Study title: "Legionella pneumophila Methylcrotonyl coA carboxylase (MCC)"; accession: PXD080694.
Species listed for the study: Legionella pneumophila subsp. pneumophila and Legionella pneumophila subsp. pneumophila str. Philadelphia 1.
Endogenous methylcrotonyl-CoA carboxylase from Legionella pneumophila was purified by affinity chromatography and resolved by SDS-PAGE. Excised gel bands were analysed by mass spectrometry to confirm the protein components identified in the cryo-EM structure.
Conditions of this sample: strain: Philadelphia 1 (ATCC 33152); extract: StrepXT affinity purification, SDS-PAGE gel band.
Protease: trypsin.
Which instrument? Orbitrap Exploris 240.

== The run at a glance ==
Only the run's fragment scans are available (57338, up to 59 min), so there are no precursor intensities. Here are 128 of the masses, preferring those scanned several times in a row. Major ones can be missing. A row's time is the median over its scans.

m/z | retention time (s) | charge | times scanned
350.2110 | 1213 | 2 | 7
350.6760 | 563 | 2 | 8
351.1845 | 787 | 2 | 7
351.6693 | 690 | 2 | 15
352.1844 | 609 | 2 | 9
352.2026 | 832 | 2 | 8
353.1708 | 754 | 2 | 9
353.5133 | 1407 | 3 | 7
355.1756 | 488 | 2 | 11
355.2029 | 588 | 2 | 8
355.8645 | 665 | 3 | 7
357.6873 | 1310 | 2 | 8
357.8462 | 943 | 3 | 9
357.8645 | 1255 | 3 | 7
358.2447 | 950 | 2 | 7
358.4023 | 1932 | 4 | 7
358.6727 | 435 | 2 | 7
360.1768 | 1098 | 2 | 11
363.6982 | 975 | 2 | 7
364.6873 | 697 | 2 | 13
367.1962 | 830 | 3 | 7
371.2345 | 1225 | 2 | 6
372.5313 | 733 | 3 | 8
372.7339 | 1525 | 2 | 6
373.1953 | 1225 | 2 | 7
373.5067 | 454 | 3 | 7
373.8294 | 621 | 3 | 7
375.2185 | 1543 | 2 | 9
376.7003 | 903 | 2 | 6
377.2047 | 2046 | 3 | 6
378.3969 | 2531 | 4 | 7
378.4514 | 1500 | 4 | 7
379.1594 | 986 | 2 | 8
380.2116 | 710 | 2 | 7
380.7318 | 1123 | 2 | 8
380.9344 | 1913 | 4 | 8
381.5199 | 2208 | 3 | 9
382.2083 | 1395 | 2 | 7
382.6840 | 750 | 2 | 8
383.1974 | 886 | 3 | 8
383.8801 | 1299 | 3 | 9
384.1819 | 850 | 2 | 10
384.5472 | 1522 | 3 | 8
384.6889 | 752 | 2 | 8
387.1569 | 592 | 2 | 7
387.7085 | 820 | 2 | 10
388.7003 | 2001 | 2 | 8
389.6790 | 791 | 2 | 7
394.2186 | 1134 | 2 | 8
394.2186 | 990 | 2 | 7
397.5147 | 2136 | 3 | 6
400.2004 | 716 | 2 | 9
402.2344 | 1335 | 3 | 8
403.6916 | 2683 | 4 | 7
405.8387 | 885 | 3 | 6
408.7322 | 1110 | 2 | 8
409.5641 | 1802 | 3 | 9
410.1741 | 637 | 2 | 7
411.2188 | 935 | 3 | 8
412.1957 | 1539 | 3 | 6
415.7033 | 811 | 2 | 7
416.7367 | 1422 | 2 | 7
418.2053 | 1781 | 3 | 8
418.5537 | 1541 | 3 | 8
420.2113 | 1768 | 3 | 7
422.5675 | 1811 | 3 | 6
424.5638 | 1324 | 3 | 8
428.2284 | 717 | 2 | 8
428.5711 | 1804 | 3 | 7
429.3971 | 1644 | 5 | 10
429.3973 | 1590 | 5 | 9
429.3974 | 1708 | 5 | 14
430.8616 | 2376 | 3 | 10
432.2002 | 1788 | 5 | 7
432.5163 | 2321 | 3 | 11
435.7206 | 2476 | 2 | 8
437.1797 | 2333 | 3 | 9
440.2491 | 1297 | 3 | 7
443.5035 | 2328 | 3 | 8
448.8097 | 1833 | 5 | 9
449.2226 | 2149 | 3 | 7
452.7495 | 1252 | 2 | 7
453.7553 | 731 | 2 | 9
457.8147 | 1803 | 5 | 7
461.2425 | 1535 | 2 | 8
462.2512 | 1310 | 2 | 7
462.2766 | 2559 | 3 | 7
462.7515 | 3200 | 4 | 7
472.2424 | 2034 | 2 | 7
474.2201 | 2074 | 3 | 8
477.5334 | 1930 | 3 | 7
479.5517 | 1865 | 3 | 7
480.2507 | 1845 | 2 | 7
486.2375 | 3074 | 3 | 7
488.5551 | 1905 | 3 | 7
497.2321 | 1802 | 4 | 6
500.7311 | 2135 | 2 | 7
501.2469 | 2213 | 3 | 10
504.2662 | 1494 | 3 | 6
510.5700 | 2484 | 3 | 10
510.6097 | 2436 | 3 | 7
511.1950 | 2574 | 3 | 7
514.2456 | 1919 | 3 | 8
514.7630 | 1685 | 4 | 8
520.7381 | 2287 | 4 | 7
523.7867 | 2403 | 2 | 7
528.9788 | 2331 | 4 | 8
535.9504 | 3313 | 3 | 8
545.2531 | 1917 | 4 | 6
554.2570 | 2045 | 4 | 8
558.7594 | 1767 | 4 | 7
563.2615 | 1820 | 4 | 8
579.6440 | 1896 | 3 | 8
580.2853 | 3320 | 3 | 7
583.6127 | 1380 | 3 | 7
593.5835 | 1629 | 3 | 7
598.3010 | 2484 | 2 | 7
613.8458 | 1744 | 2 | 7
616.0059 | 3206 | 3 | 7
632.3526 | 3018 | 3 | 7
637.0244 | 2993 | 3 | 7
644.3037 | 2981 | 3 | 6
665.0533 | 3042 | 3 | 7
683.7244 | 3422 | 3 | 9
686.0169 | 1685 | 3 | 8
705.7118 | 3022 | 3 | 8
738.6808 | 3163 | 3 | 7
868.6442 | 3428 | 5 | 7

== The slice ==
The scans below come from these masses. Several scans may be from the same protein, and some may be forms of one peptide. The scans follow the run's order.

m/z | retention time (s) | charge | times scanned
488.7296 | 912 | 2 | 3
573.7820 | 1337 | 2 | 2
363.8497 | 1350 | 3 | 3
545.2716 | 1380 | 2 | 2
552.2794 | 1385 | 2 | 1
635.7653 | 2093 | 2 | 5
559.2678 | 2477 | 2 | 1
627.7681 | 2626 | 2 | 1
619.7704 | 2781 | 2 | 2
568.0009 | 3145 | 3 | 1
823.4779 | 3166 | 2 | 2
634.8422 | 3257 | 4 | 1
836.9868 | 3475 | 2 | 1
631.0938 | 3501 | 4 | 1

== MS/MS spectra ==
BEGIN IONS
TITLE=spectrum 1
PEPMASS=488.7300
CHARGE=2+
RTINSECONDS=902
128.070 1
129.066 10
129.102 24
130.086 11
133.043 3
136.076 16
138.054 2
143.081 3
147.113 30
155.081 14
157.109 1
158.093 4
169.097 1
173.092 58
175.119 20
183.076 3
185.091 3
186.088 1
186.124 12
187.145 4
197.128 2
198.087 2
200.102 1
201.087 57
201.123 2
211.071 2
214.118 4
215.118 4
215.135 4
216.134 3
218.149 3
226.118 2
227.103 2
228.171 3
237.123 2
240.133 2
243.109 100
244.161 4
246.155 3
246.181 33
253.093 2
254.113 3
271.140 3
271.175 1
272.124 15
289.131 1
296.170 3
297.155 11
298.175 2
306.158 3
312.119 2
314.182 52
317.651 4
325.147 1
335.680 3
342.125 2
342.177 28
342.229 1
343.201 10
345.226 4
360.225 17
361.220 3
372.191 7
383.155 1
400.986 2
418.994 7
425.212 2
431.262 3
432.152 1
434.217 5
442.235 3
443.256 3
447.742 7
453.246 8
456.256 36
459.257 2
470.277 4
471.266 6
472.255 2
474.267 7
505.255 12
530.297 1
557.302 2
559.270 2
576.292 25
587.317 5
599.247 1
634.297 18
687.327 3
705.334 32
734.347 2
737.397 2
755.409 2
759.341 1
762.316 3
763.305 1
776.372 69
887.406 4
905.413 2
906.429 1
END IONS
Interpreted peaks:
175.12: y1
246.16: y2
345.23: y3
474.27: y4
634.30: y5
317.65: y5^2+
705.33: y6
776.37: y7
905.41: y8
201.09: b2
272.12: b3
157.11: y1-H2O
158.09: y1-NH3
456.26: y4-H2O
687.33: y6-H2O
759.34: y7-NH3
887.41: y8-H2O
183.08: b2-H2O
254.11: b3-H2O
325.15: b4-H2O
173.09: a2
432.15: internal EAAC(+57.02)
133.04: immonium C(cam)
Possible identities:
  AEAAC(+57.02)EVAR, probability 99%

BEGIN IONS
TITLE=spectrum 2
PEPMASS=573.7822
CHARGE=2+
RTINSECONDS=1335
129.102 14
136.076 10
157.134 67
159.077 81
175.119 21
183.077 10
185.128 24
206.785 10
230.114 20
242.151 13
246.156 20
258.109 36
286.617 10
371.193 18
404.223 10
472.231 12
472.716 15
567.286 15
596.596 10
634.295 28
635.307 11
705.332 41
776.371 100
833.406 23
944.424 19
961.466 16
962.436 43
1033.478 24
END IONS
Compared with scan 1, this peptide measures about 170.10 Da heavier. Recurring here: scan 1's y1, y2, y5, y6 and y7. Moved by the same mass: that scan's b2 to 371.19 (b3 here).
Interpreted peaks:
175.12: y1
246.16: y2
634.30: y5
705.33: y6
776.37: y7
962.44: y8
1033.48: y9
185.13: b2
371.19: b3
944.42: y8-H2O
472.72: y8-H2O^2+
157.13: a2
230.11: internal AE(+57.02)-CO
258.11: internal AE(+57.02)
Possible identities:
  LAE(+57.02)AAC(+57.02)EVAR, probability 90%

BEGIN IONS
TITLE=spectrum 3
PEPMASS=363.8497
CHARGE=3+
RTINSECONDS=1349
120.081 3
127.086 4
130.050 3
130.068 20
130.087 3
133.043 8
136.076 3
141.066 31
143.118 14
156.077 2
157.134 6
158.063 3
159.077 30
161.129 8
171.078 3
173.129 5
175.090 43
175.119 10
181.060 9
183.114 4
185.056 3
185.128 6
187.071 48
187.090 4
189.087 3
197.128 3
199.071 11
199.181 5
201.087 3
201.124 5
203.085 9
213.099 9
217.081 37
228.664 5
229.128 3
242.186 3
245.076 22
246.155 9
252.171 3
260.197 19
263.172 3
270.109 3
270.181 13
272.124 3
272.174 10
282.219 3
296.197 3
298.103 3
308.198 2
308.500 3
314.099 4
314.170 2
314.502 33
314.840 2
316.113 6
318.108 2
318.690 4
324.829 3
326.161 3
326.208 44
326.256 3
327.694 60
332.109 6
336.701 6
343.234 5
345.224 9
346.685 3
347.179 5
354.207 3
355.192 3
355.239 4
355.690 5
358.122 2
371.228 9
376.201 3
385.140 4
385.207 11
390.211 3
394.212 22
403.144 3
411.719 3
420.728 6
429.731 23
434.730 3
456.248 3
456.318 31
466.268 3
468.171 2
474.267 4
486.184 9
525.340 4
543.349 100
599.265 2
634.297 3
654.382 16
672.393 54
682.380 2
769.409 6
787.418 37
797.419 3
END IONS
Compared with scan 2, this peptide measures about 57.02 Da lighter. Shared peaks include scan 2's b2, y1, y2 and y5. Moved by the same mass: scan 2's b3 to 314.17.
Interpreted peaks:
175.12: y1
246.16: y2
345.22: y3
474.27: y4
634.30: y5
185.13: b2
314.17: b3
385.21: b4
456.25: b5
229.13: y2-NH3
157.13: a2
133.04: immonium C(cam)
Possible identities:
  LAEAAC(+57.02)EVAR, probability 90%

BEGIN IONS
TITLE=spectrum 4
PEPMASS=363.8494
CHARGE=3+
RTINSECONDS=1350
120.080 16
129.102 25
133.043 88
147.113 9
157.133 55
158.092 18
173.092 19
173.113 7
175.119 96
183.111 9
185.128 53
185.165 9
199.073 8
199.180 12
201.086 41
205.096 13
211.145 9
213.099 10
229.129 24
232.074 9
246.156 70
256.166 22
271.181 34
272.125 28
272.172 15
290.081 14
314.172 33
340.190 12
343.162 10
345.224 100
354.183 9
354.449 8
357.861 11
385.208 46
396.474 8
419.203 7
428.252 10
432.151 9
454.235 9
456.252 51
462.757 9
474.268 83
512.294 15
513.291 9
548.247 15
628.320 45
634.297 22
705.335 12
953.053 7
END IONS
The same precursor as scan 3 and at about the same time. Shared peaks include that scan's b2, b3, b4, y1, y2, y3, y4 and y5.
Interpreted peaks:
175.12: y1
246.16: y2
345.22: y3
173.11: y3^2+
474.27: y4
634.30: y5
705.34: y6
185.13: b2
314.17: b3
385.21: b4
158.09: y1-NH3
229.13: y2-NH3
157.13: a2
173.09: internal AE-CO
201.09: internal AE
232.07: internal AC(+57.02)
272.13: internal AEA
290.08: internal C(+57.02)E
343.16: internal AEAA
133.04: immonium C(cam)
Possible identities:
  LAEAAC(+57.02)EVAR, probability 99%

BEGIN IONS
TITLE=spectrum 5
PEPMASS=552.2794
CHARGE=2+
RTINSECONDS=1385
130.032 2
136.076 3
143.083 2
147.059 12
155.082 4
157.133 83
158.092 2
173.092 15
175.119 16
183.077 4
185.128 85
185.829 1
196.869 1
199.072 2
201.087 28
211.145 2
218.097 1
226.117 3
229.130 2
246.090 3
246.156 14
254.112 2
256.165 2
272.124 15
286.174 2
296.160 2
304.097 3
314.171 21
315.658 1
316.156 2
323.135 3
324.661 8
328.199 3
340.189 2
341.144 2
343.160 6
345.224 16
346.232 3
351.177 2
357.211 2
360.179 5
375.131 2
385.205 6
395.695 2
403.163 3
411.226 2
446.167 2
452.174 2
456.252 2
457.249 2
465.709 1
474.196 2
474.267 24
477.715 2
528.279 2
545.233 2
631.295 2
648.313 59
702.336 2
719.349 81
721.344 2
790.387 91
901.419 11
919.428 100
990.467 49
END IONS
Compared with scan 3, the neutral mass is about 14.02 Da heavier. Shared peaks include scan 3's b2, b3, b4, y1, y2, y3 and y4. Moved by the same mass: scan 3's y5 to 648.31.
Interpreted peaks:
175.12: y1
246.16: y2
345.22: y3
474.27: y4
648.31: y5
324.66: y5^2+
719.35: y6
360.18: y6^2+
790.39: y7
395.70: y7^2+
919.43: y8
990.47: y9
185.13: b2
314.17: b3
385.21: b4
158.09: y1-NH3
229.13: y2-NH3
328.20: y3-NH3
315.66: y5-H2O^2+
351.18: y6-H2O^2+
901.42: y8-H2O
296.16: b3-H2O
157.13: a2
286.17: a3
357.21: a4
143.08: internal AA
173.09: internal AE-CO
183.08: internal AE-H2O
201.09: internal AE
218.10: internal AC(+71.04)-CO
246.09: internal AC(+71.04)
254.11: internal AEA-H2O
272.12: internal AEA
304.10: internal C(+71.04)E
343.16: internal AEAA
375.13: internal AC(+71.04)E
403.16: internal C(+71.04)EV
446.17: internal EAAC(+71.04)
Possible identities:
  LAEAAC(+71.04)EVAR, probability 90%

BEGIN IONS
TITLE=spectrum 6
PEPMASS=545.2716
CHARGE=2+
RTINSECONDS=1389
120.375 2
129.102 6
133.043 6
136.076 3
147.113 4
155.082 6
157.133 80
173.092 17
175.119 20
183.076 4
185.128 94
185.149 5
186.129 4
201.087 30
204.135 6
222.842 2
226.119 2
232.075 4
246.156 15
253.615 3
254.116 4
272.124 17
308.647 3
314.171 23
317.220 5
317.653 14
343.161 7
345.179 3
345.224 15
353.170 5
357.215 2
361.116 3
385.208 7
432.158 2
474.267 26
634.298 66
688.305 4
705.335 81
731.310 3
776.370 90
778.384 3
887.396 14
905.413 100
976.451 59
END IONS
Same neutral mass as scan 3, at another charge. Shared peaks include scan 3's b2, b3, b4, y1, y2, y3, y4 and y5.
Interpreted peaks:
175.12: y1
246.16: y2
345.22: y3
474.27: y4
634.30: y5
317.65: y5^2+
705.34: y6
353.17: y6^2+
776.37: y7
905.41: y8
976.45: y9
185.13: b2
314.17: b3
385.21: b4
308.65: y5-H2O^2+
688.31: y6-NH3
887.40: y8-H2O
157.13: a2
357.22: a4
173.09: internal AE-CO
183.08: internal AE-H2O
201.09: internal AE
232.08: internal AC(+57.02)
254.12: internal AEA-H2O
272.12: internal AEA
343.16: internal AEAA
361.12: internal AC(+57.02)E
432.16: internal EAAC(+57.02)
133.04: immonium C(cam)
186.13: b2 isotope
Possible identities:
  LAEAAC(+57.02)EVAR, probability 99%

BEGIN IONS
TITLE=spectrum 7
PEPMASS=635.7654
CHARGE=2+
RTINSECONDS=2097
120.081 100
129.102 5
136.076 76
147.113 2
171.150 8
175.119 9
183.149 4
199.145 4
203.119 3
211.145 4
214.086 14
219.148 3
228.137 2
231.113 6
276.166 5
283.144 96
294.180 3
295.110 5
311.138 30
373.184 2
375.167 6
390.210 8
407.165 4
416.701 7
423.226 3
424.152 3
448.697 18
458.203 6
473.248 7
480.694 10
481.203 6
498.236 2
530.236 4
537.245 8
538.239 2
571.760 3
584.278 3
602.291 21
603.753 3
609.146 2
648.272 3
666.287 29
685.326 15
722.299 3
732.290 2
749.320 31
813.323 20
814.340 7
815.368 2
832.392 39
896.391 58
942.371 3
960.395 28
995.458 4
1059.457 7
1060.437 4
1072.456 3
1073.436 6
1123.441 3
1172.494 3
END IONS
Interpreted peaks:
175.12: y1
276.17: y2
390.21: y3
537.25: y4
666.29: y5
813.32: y6
407.17: y6^2+
960.40: y7
480.69: y7^2+
311.14: b2
458.20: b3
373.18: y3-NH3
473.25: y4-CH4SO
602.29: y5-CH4SO
648.27: y5-H2O
749.32: y6-CH4SO
375.17: y6-CH4SO^2+
896.39: y7-CH4SO
942.37: y7-H2O
448.70: y7-CH4SO^2+
1059.46: y8-CH4SO
283.14: a2
295.11: internal FM(+15.99)
424.15: internal FM(+15.99)E
120.08: immonium F
136.08: immonium Y
Possible identities:
  FYFM(+15.99)EM(+15.99)NTR, probability 99%

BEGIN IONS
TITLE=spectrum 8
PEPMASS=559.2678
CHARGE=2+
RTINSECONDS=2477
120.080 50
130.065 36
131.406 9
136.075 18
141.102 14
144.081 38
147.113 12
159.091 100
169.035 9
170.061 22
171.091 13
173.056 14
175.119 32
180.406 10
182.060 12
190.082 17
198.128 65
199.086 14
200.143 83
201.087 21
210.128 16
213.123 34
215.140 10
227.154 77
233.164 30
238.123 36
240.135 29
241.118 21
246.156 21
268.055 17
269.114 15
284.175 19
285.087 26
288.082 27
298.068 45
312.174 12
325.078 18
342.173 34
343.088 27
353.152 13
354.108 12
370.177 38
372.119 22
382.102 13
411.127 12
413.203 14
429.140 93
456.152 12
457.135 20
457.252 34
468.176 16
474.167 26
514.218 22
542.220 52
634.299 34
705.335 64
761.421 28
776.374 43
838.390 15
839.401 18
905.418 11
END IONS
Relative to scan 6, the neutral mass is about 27.99 Da heavier. Shared peaks include that scan's y1, y2, y5, y6, y7 and y8. Moved by the same mass: that scan's b2 to 213.12, b4 to 413.20.
Interpreted peaks:
175.12: y1
246.16: y2
634.30: y5
705.34: y6
776.37: y7
905.42: y8
213.12: b2
413.20: b4
Possible identities:
  (+27.99)-LAEAAC(+57.02)EVAR, probability 85%

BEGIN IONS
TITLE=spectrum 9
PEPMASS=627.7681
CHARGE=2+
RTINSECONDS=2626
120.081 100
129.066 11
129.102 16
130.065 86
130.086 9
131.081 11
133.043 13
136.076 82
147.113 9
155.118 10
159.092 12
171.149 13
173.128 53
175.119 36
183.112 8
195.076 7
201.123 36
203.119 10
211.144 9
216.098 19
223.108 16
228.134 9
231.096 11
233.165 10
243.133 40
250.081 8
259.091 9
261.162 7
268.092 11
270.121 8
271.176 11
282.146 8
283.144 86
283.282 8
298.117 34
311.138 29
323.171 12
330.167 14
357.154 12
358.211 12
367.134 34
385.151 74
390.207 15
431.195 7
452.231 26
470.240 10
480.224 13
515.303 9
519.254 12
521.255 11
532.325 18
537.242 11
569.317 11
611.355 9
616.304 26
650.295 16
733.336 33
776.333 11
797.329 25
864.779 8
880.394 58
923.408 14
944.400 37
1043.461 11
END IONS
Relative to scan 7, the neutral mass is about 15.99 Da lighter. Shared peaks include scan 7's b2, y1 and y3. Shifted by that mass: scan 7's y4 to 521.26, y5 to 650.30, y6 to 797.33, y7 to 944.40.
Interpreted peaks:
175.12: y1
390.21: y3
521.26: y4
650.30: y5
797.33: y6
944.40: y7
311.14: b2
880.39: y7-CH4SO
1043.46: y8-CH4SO
283.14: a2
120.08: immonium F
136.08: immonium Y
Possible identities:
  FYFM(+15.99)EMNTR, probability 95%

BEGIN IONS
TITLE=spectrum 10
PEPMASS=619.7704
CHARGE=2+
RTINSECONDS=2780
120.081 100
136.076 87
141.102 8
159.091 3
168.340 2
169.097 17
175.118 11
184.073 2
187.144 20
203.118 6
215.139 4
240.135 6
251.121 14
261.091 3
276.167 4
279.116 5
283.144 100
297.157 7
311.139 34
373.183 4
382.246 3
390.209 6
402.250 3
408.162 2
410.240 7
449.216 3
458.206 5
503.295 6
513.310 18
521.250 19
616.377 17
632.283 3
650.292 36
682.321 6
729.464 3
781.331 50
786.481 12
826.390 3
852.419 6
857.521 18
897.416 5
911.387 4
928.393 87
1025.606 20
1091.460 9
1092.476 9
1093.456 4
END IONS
Compared with scan 9, the neutral mass is about 16.00 Da lighter. The peaks in common include that scan's b2, y1, y3, y4 and y5. Shifted by that mass: that scan's y6 to 781.33, y7 to 928.39.
Interpreted peaks:
175.12: y1
276.17: y2
390.21: y3
521.25: y4
650.29: y5
781.33: y6
928.39: y7
1091.46: y8
311.14: b2
458.21: b3
373.18: y3-NH3
632.28: y5-H2O
283.14: a2
251.12: internal FM-CO
261.09: internal ME
279.12: internal FM
120.08: immonium F
136.08: immonium Y
Possible identities:
  FYFMEMNTR, probability 99%

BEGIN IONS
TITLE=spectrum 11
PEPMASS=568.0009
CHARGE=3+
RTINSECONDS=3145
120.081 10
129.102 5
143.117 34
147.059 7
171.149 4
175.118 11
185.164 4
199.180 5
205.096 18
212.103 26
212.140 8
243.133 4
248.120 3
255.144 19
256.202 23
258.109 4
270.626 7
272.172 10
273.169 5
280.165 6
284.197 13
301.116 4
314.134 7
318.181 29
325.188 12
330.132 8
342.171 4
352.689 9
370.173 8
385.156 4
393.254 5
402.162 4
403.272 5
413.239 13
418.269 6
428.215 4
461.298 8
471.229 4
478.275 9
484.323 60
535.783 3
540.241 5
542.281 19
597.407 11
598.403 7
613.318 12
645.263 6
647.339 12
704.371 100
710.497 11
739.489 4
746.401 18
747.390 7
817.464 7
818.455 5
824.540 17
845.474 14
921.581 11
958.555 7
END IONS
Interpreted peaks:
175.12: y1
484.32: y4
597.41: y5
710.50: y6
824.54: y7
921.58: y8
461.30: y8^2+
284.20: b2
413.24: b3
542.28: b4
613.32: b5
143.12: a1
256.20: a2
325.19: internal PNL
330.13: internal EEA
Possible identities:
  (+57.02)-IIEEAPAPNLLPVLR, probability 75%

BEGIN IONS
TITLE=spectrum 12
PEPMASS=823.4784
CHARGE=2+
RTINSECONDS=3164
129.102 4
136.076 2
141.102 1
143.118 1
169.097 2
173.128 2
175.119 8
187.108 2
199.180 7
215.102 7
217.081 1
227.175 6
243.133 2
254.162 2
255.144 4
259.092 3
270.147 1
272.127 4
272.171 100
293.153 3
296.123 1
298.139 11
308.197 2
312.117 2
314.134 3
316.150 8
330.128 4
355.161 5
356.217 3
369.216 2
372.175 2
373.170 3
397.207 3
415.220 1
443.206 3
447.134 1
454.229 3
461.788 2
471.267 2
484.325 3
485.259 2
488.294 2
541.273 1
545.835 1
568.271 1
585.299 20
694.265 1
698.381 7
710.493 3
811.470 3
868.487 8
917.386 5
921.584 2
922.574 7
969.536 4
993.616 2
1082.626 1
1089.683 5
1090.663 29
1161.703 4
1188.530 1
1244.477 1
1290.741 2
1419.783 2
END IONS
Interpreted peaks:
175.12: y1
484.33: y4
710.49: y6
922.57: y8
461.79: y8^2+
993.62: y9
1090.66: y10
545.84: y10^2+
1161.70: y11
1290.74: y12
1419.78: y13
227.18: b2
356.22: b3
485.26: b4
199.18: a2
298.14: internal EAP
312.12: internal EEA-H2O
330.13: internal EEA
372.18: internal IEE
397.21: internal APN(+0.98)L
Possible identities:
  IIEEAPAPN(+0.98)LLPVLR, probability 98%

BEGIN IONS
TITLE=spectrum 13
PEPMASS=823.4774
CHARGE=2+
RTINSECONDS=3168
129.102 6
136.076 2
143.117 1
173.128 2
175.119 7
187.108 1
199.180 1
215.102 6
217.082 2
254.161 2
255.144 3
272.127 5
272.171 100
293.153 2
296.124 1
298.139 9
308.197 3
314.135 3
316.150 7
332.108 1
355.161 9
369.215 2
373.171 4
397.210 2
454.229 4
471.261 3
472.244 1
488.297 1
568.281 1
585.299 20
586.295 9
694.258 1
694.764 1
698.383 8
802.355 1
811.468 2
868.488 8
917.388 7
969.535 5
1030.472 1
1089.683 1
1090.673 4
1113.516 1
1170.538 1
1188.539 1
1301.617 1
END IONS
Interpreted peaks: none made
Possible identities: unassigned

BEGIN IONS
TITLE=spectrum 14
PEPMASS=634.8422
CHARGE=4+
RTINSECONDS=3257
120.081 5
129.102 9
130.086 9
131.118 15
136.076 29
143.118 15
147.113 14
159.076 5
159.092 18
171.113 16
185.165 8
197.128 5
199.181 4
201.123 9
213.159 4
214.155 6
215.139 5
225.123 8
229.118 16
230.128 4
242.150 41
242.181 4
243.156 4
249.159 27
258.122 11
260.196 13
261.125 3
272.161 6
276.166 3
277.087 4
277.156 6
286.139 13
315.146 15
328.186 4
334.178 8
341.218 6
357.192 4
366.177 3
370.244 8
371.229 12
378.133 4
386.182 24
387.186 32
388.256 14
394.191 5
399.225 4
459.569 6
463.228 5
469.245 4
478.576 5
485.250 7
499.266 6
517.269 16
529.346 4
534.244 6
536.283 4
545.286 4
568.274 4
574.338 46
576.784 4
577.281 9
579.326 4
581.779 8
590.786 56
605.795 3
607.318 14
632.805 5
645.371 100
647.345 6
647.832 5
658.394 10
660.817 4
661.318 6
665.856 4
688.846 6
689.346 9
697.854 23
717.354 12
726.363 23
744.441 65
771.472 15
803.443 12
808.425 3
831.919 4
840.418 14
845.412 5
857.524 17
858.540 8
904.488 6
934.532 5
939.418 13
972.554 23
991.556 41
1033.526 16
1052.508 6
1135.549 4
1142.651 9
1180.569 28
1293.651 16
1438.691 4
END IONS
Interpreted peaks:
147.11: y1
260.20: y2
388.26: y3
574.34: y4
645.37: y5
744.44: y6
857.52: y7
972.55: y8
1142.65: y10
808.43: y21^3+
242.15: b2
341.22: b3
607.32: b5
803.44: b7
904.49: b8
1033.53: b9
517.27: b9^2+
1180.57: b10
590.79: b10^2+
1293.65: b11
697.85: b12^2+
726.36: b13^2+
840.42: b15^2+
129.10: y1-H2O
130.09: y1-NH3
370.24: y3-H2O
371.23: y3-NH3
225.12: b2-NH3
581.78: b10-H2O^2+
688.85: b12-H2O^2+
717.35: b13-H2O^2+
214.16: a2
579.33: a5
143.12: internal GL-CO
159.08: internal TG
171.11: internal GL
185.17: internal LV-CO
197.13: internal PV
201.12: internal VT
213.16: internal LV
215.14: internal IT
229.12: internal VE
230.13: internal AW-CO
258.12: internal AW
261.13: internal M(+15.99)I
272.16: internal ITG
277.09: internal EM(+15.99)
286.14: internal GLD
315.15: internal WQ
328.19: internal DLV
357.19: internal VAW
366.18: internal VEH
378.13: internal TEM(+15.99)
386.18: internal AWQ
387.19: internal TGLD
399.23: internal GLDL
463.23: internal VEHP
485.25: internal VAWQ
499.27: internal AWQI
159.09: immonium W
689.35: b12-H2O^2+ isotope
Possible identities:
  LQVEHPVTEM(+15.99)ITGLDLVAWQIK, probability 99%

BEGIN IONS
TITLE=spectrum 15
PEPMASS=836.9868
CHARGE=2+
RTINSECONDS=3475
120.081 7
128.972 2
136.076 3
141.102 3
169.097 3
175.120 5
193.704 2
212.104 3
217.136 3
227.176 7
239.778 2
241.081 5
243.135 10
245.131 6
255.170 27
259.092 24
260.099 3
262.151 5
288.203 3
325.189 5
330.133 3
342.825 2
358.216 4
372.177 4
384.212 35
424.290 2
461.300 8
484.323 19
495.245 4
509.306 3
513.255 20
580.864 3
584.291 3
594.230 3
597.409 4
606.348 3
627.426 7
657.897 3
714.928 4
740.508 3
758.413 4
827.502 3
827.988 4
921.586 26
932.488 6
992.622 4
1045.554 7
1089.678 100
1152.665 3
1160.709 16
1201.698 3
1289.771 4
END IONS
Interpreted peaks:
175.12: y1
288.20: y2
484.32: y4
597.41: y5
921.59: y8
461.30: y8^2+
992.62: y9
1089.68: y10
1160.71: y11
580.86: y11^2+
1289.77: y12
255.17: b2
384.21: b3
513.26: b4
584.29: b5
495.25: b4-H2O
227.18: a2
827.99: parent-H2O^2+
141.10: internal AP-CO
169.10: internal AP
212.10: internal PN
241.08: internal EE-H2O
243.14: internal IE
259.09: internal EE
325.19: internal PNL
372.18: internal IEE
Possible identities:
  (+27.99)-IIEEAPAPNLLPVLR, probability 85%

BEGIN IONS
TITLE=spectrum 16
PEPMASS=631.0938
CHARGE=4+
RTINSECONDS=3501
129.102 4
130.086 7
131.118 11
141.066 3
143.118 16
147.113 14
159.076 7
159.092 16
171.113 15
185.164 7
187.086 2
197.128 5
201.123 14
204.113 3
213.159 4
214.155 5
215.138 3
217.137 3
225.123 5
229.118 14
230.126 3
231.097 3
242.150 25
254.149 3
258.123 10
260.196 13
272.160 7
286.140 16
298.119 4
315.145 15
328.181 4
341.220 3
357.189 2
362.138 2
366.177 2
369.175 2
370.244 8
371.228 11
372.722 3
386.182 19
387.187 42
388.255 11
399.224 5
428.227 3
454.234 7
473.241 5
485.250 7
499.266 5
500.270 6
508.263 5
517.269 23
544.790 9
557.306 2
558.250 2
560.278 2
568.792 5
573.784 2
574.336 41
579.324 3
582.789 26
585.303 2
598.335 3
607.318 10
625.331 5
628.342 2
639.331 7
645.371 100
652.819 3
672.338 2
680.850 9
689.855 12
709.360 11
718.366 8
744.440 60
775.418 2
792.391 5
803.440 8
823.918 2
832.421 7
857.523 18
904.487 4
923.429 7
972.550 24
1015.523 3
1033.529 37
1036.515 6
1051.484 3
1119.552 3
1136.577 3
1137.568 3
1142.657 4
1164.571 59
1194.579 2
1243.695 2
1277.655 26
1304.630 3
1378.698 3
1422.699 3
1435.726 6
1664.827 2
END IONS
Interpreted peaks:
147.11: y1
260.20: y2
388.26: y3
574.34: y4
645.37: y5
744.44: y6
372.72: y6^2+
857.52: y7
972.55: y8
1142.66: y10
1243.70: y11
242.15: b2
341.22: b3
607.32: b5
803.44: b7
904.49: b8
1033.53: b9
517.27: b9^2+
1164.57: b10
582.79: b10^2+
1277.66: b11
639.33: b11^2+
1378.70: b12
689.86: b12^2+
1435.73: b13
718.37: b13^2+
832.42: b15^2+
129.10: y1-H2O
130.09: y1-NH3
370.24: y3-H2O
371.23: y3-NH3
557.31: y4-NH3
628.34: y5-NH3
225.12: b2-NH3
1015.52: b9-H2O
508.26: b9-H2O^2+
573.78: b10-H2O^2+
680.85: b12-H2O^2+
709.36: b13-H2O^2+
214.16: a2
579.32: a5
1136.58: a10
141.07: internal TG-H2O
143.12: internal GL-CO
159.08: internal TG
171.11: internal GL
185.16: internal LV-CO
197.13: internal PV
201.12: internal VT
213.16: internal LV
215.14: internal IT
229.12: internal VE
230.13: internal AW-CO
231.10: internal TE
254.15: internal ITG-H2O
258.12: internal AW
272.16: internal ITG
286.14: internal GLD
315.15: internal WQ
357.19: internal VAW
362.14: internal TEM
366.18: internal VEH
386.18: internal AWQ
387.19: internal TGLD
399.22: internal GLDL
428.23: internal WQI
485.25: internal VAWQ
499.27: internal AWQI
159.09: immonium W
500.27: internal AWQI isotope
Possible identities:
  LQVEHPVTEMITGLDLVAWQIK via the M+1 peak, probability 99%

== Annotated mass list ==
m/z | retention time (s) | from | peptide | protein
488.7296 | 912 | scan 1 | AEAAC(+57.02)EVAR | Biotin carboxylase (Q5ZUG9)
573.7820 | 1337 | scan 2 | LAE(+57.02)AAC(+57.02)EVAR | Biotin carboxylase (Q5ZUG9)
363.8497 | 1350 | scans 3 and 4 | LAEAAC(+57.02)EVAR | Biotin carboxylase (Q5ZUG9)
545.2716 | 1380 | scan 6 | LAEAAC(+57.02)EVAR | Biotin carboxylase (Q5ZUG9)
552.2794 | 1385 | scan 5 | LAEAAC(+71.04)EVAR | Biotin carboxylase (Q5ZUG9)
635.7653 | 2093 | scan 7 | FYFM(+15.99)EM(+15.99)NTR | Biotin carboxylase (Q5ZUG9)
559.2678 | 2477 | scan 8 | (+27.99)-LAEAAC(+57.02)EVAR | Biotin carboxylase (Q5ZUG9)
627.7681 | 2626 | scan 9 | FYFM(+15.99)EMNTR | Biotin carboxylase (Q5ZUG9)
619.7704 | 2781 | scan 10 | FYFMEMNTR | Biotin carboxylase (Q5ZUG9)
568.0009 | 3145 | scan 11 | (+57.02)-IIEEAPAPNLLPVLR (uncertain) | Biotin carboxylase (Q5ZUG9), if the peptide is right
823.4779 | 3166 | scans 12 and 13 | IIEEAPAPN(+0.98)LLPVLR | Biotin carboxylase (Q5ZUG9)
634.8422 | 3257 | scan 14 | LQVEHPVTEM(+15.99)ITGLDLVAWQIK | Biotin carboxylase (Q5ZUG9)
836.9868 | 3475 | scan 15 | (+27.99)-IIEEAPAPNLLPVLR | Biotin carboxylase (Q5ZUG9)
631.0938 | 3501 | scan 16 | LQVEHPVTEMITGLDLVAWQIK via the M+1 peak | Biotin carboxylase (Q5ZUG9)

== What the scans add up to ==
- Scans 1, 2, 3, 4, 5, 6, 7, 8, 9, 10, 12, 14, 15 and 16: 5 peptides of Biotin carboxylase (lpg1829, Q5ZUG9). These scans cover residues 261-275, 278-287 and 307-337 of its 677 residues. Scan 11 may belong here too.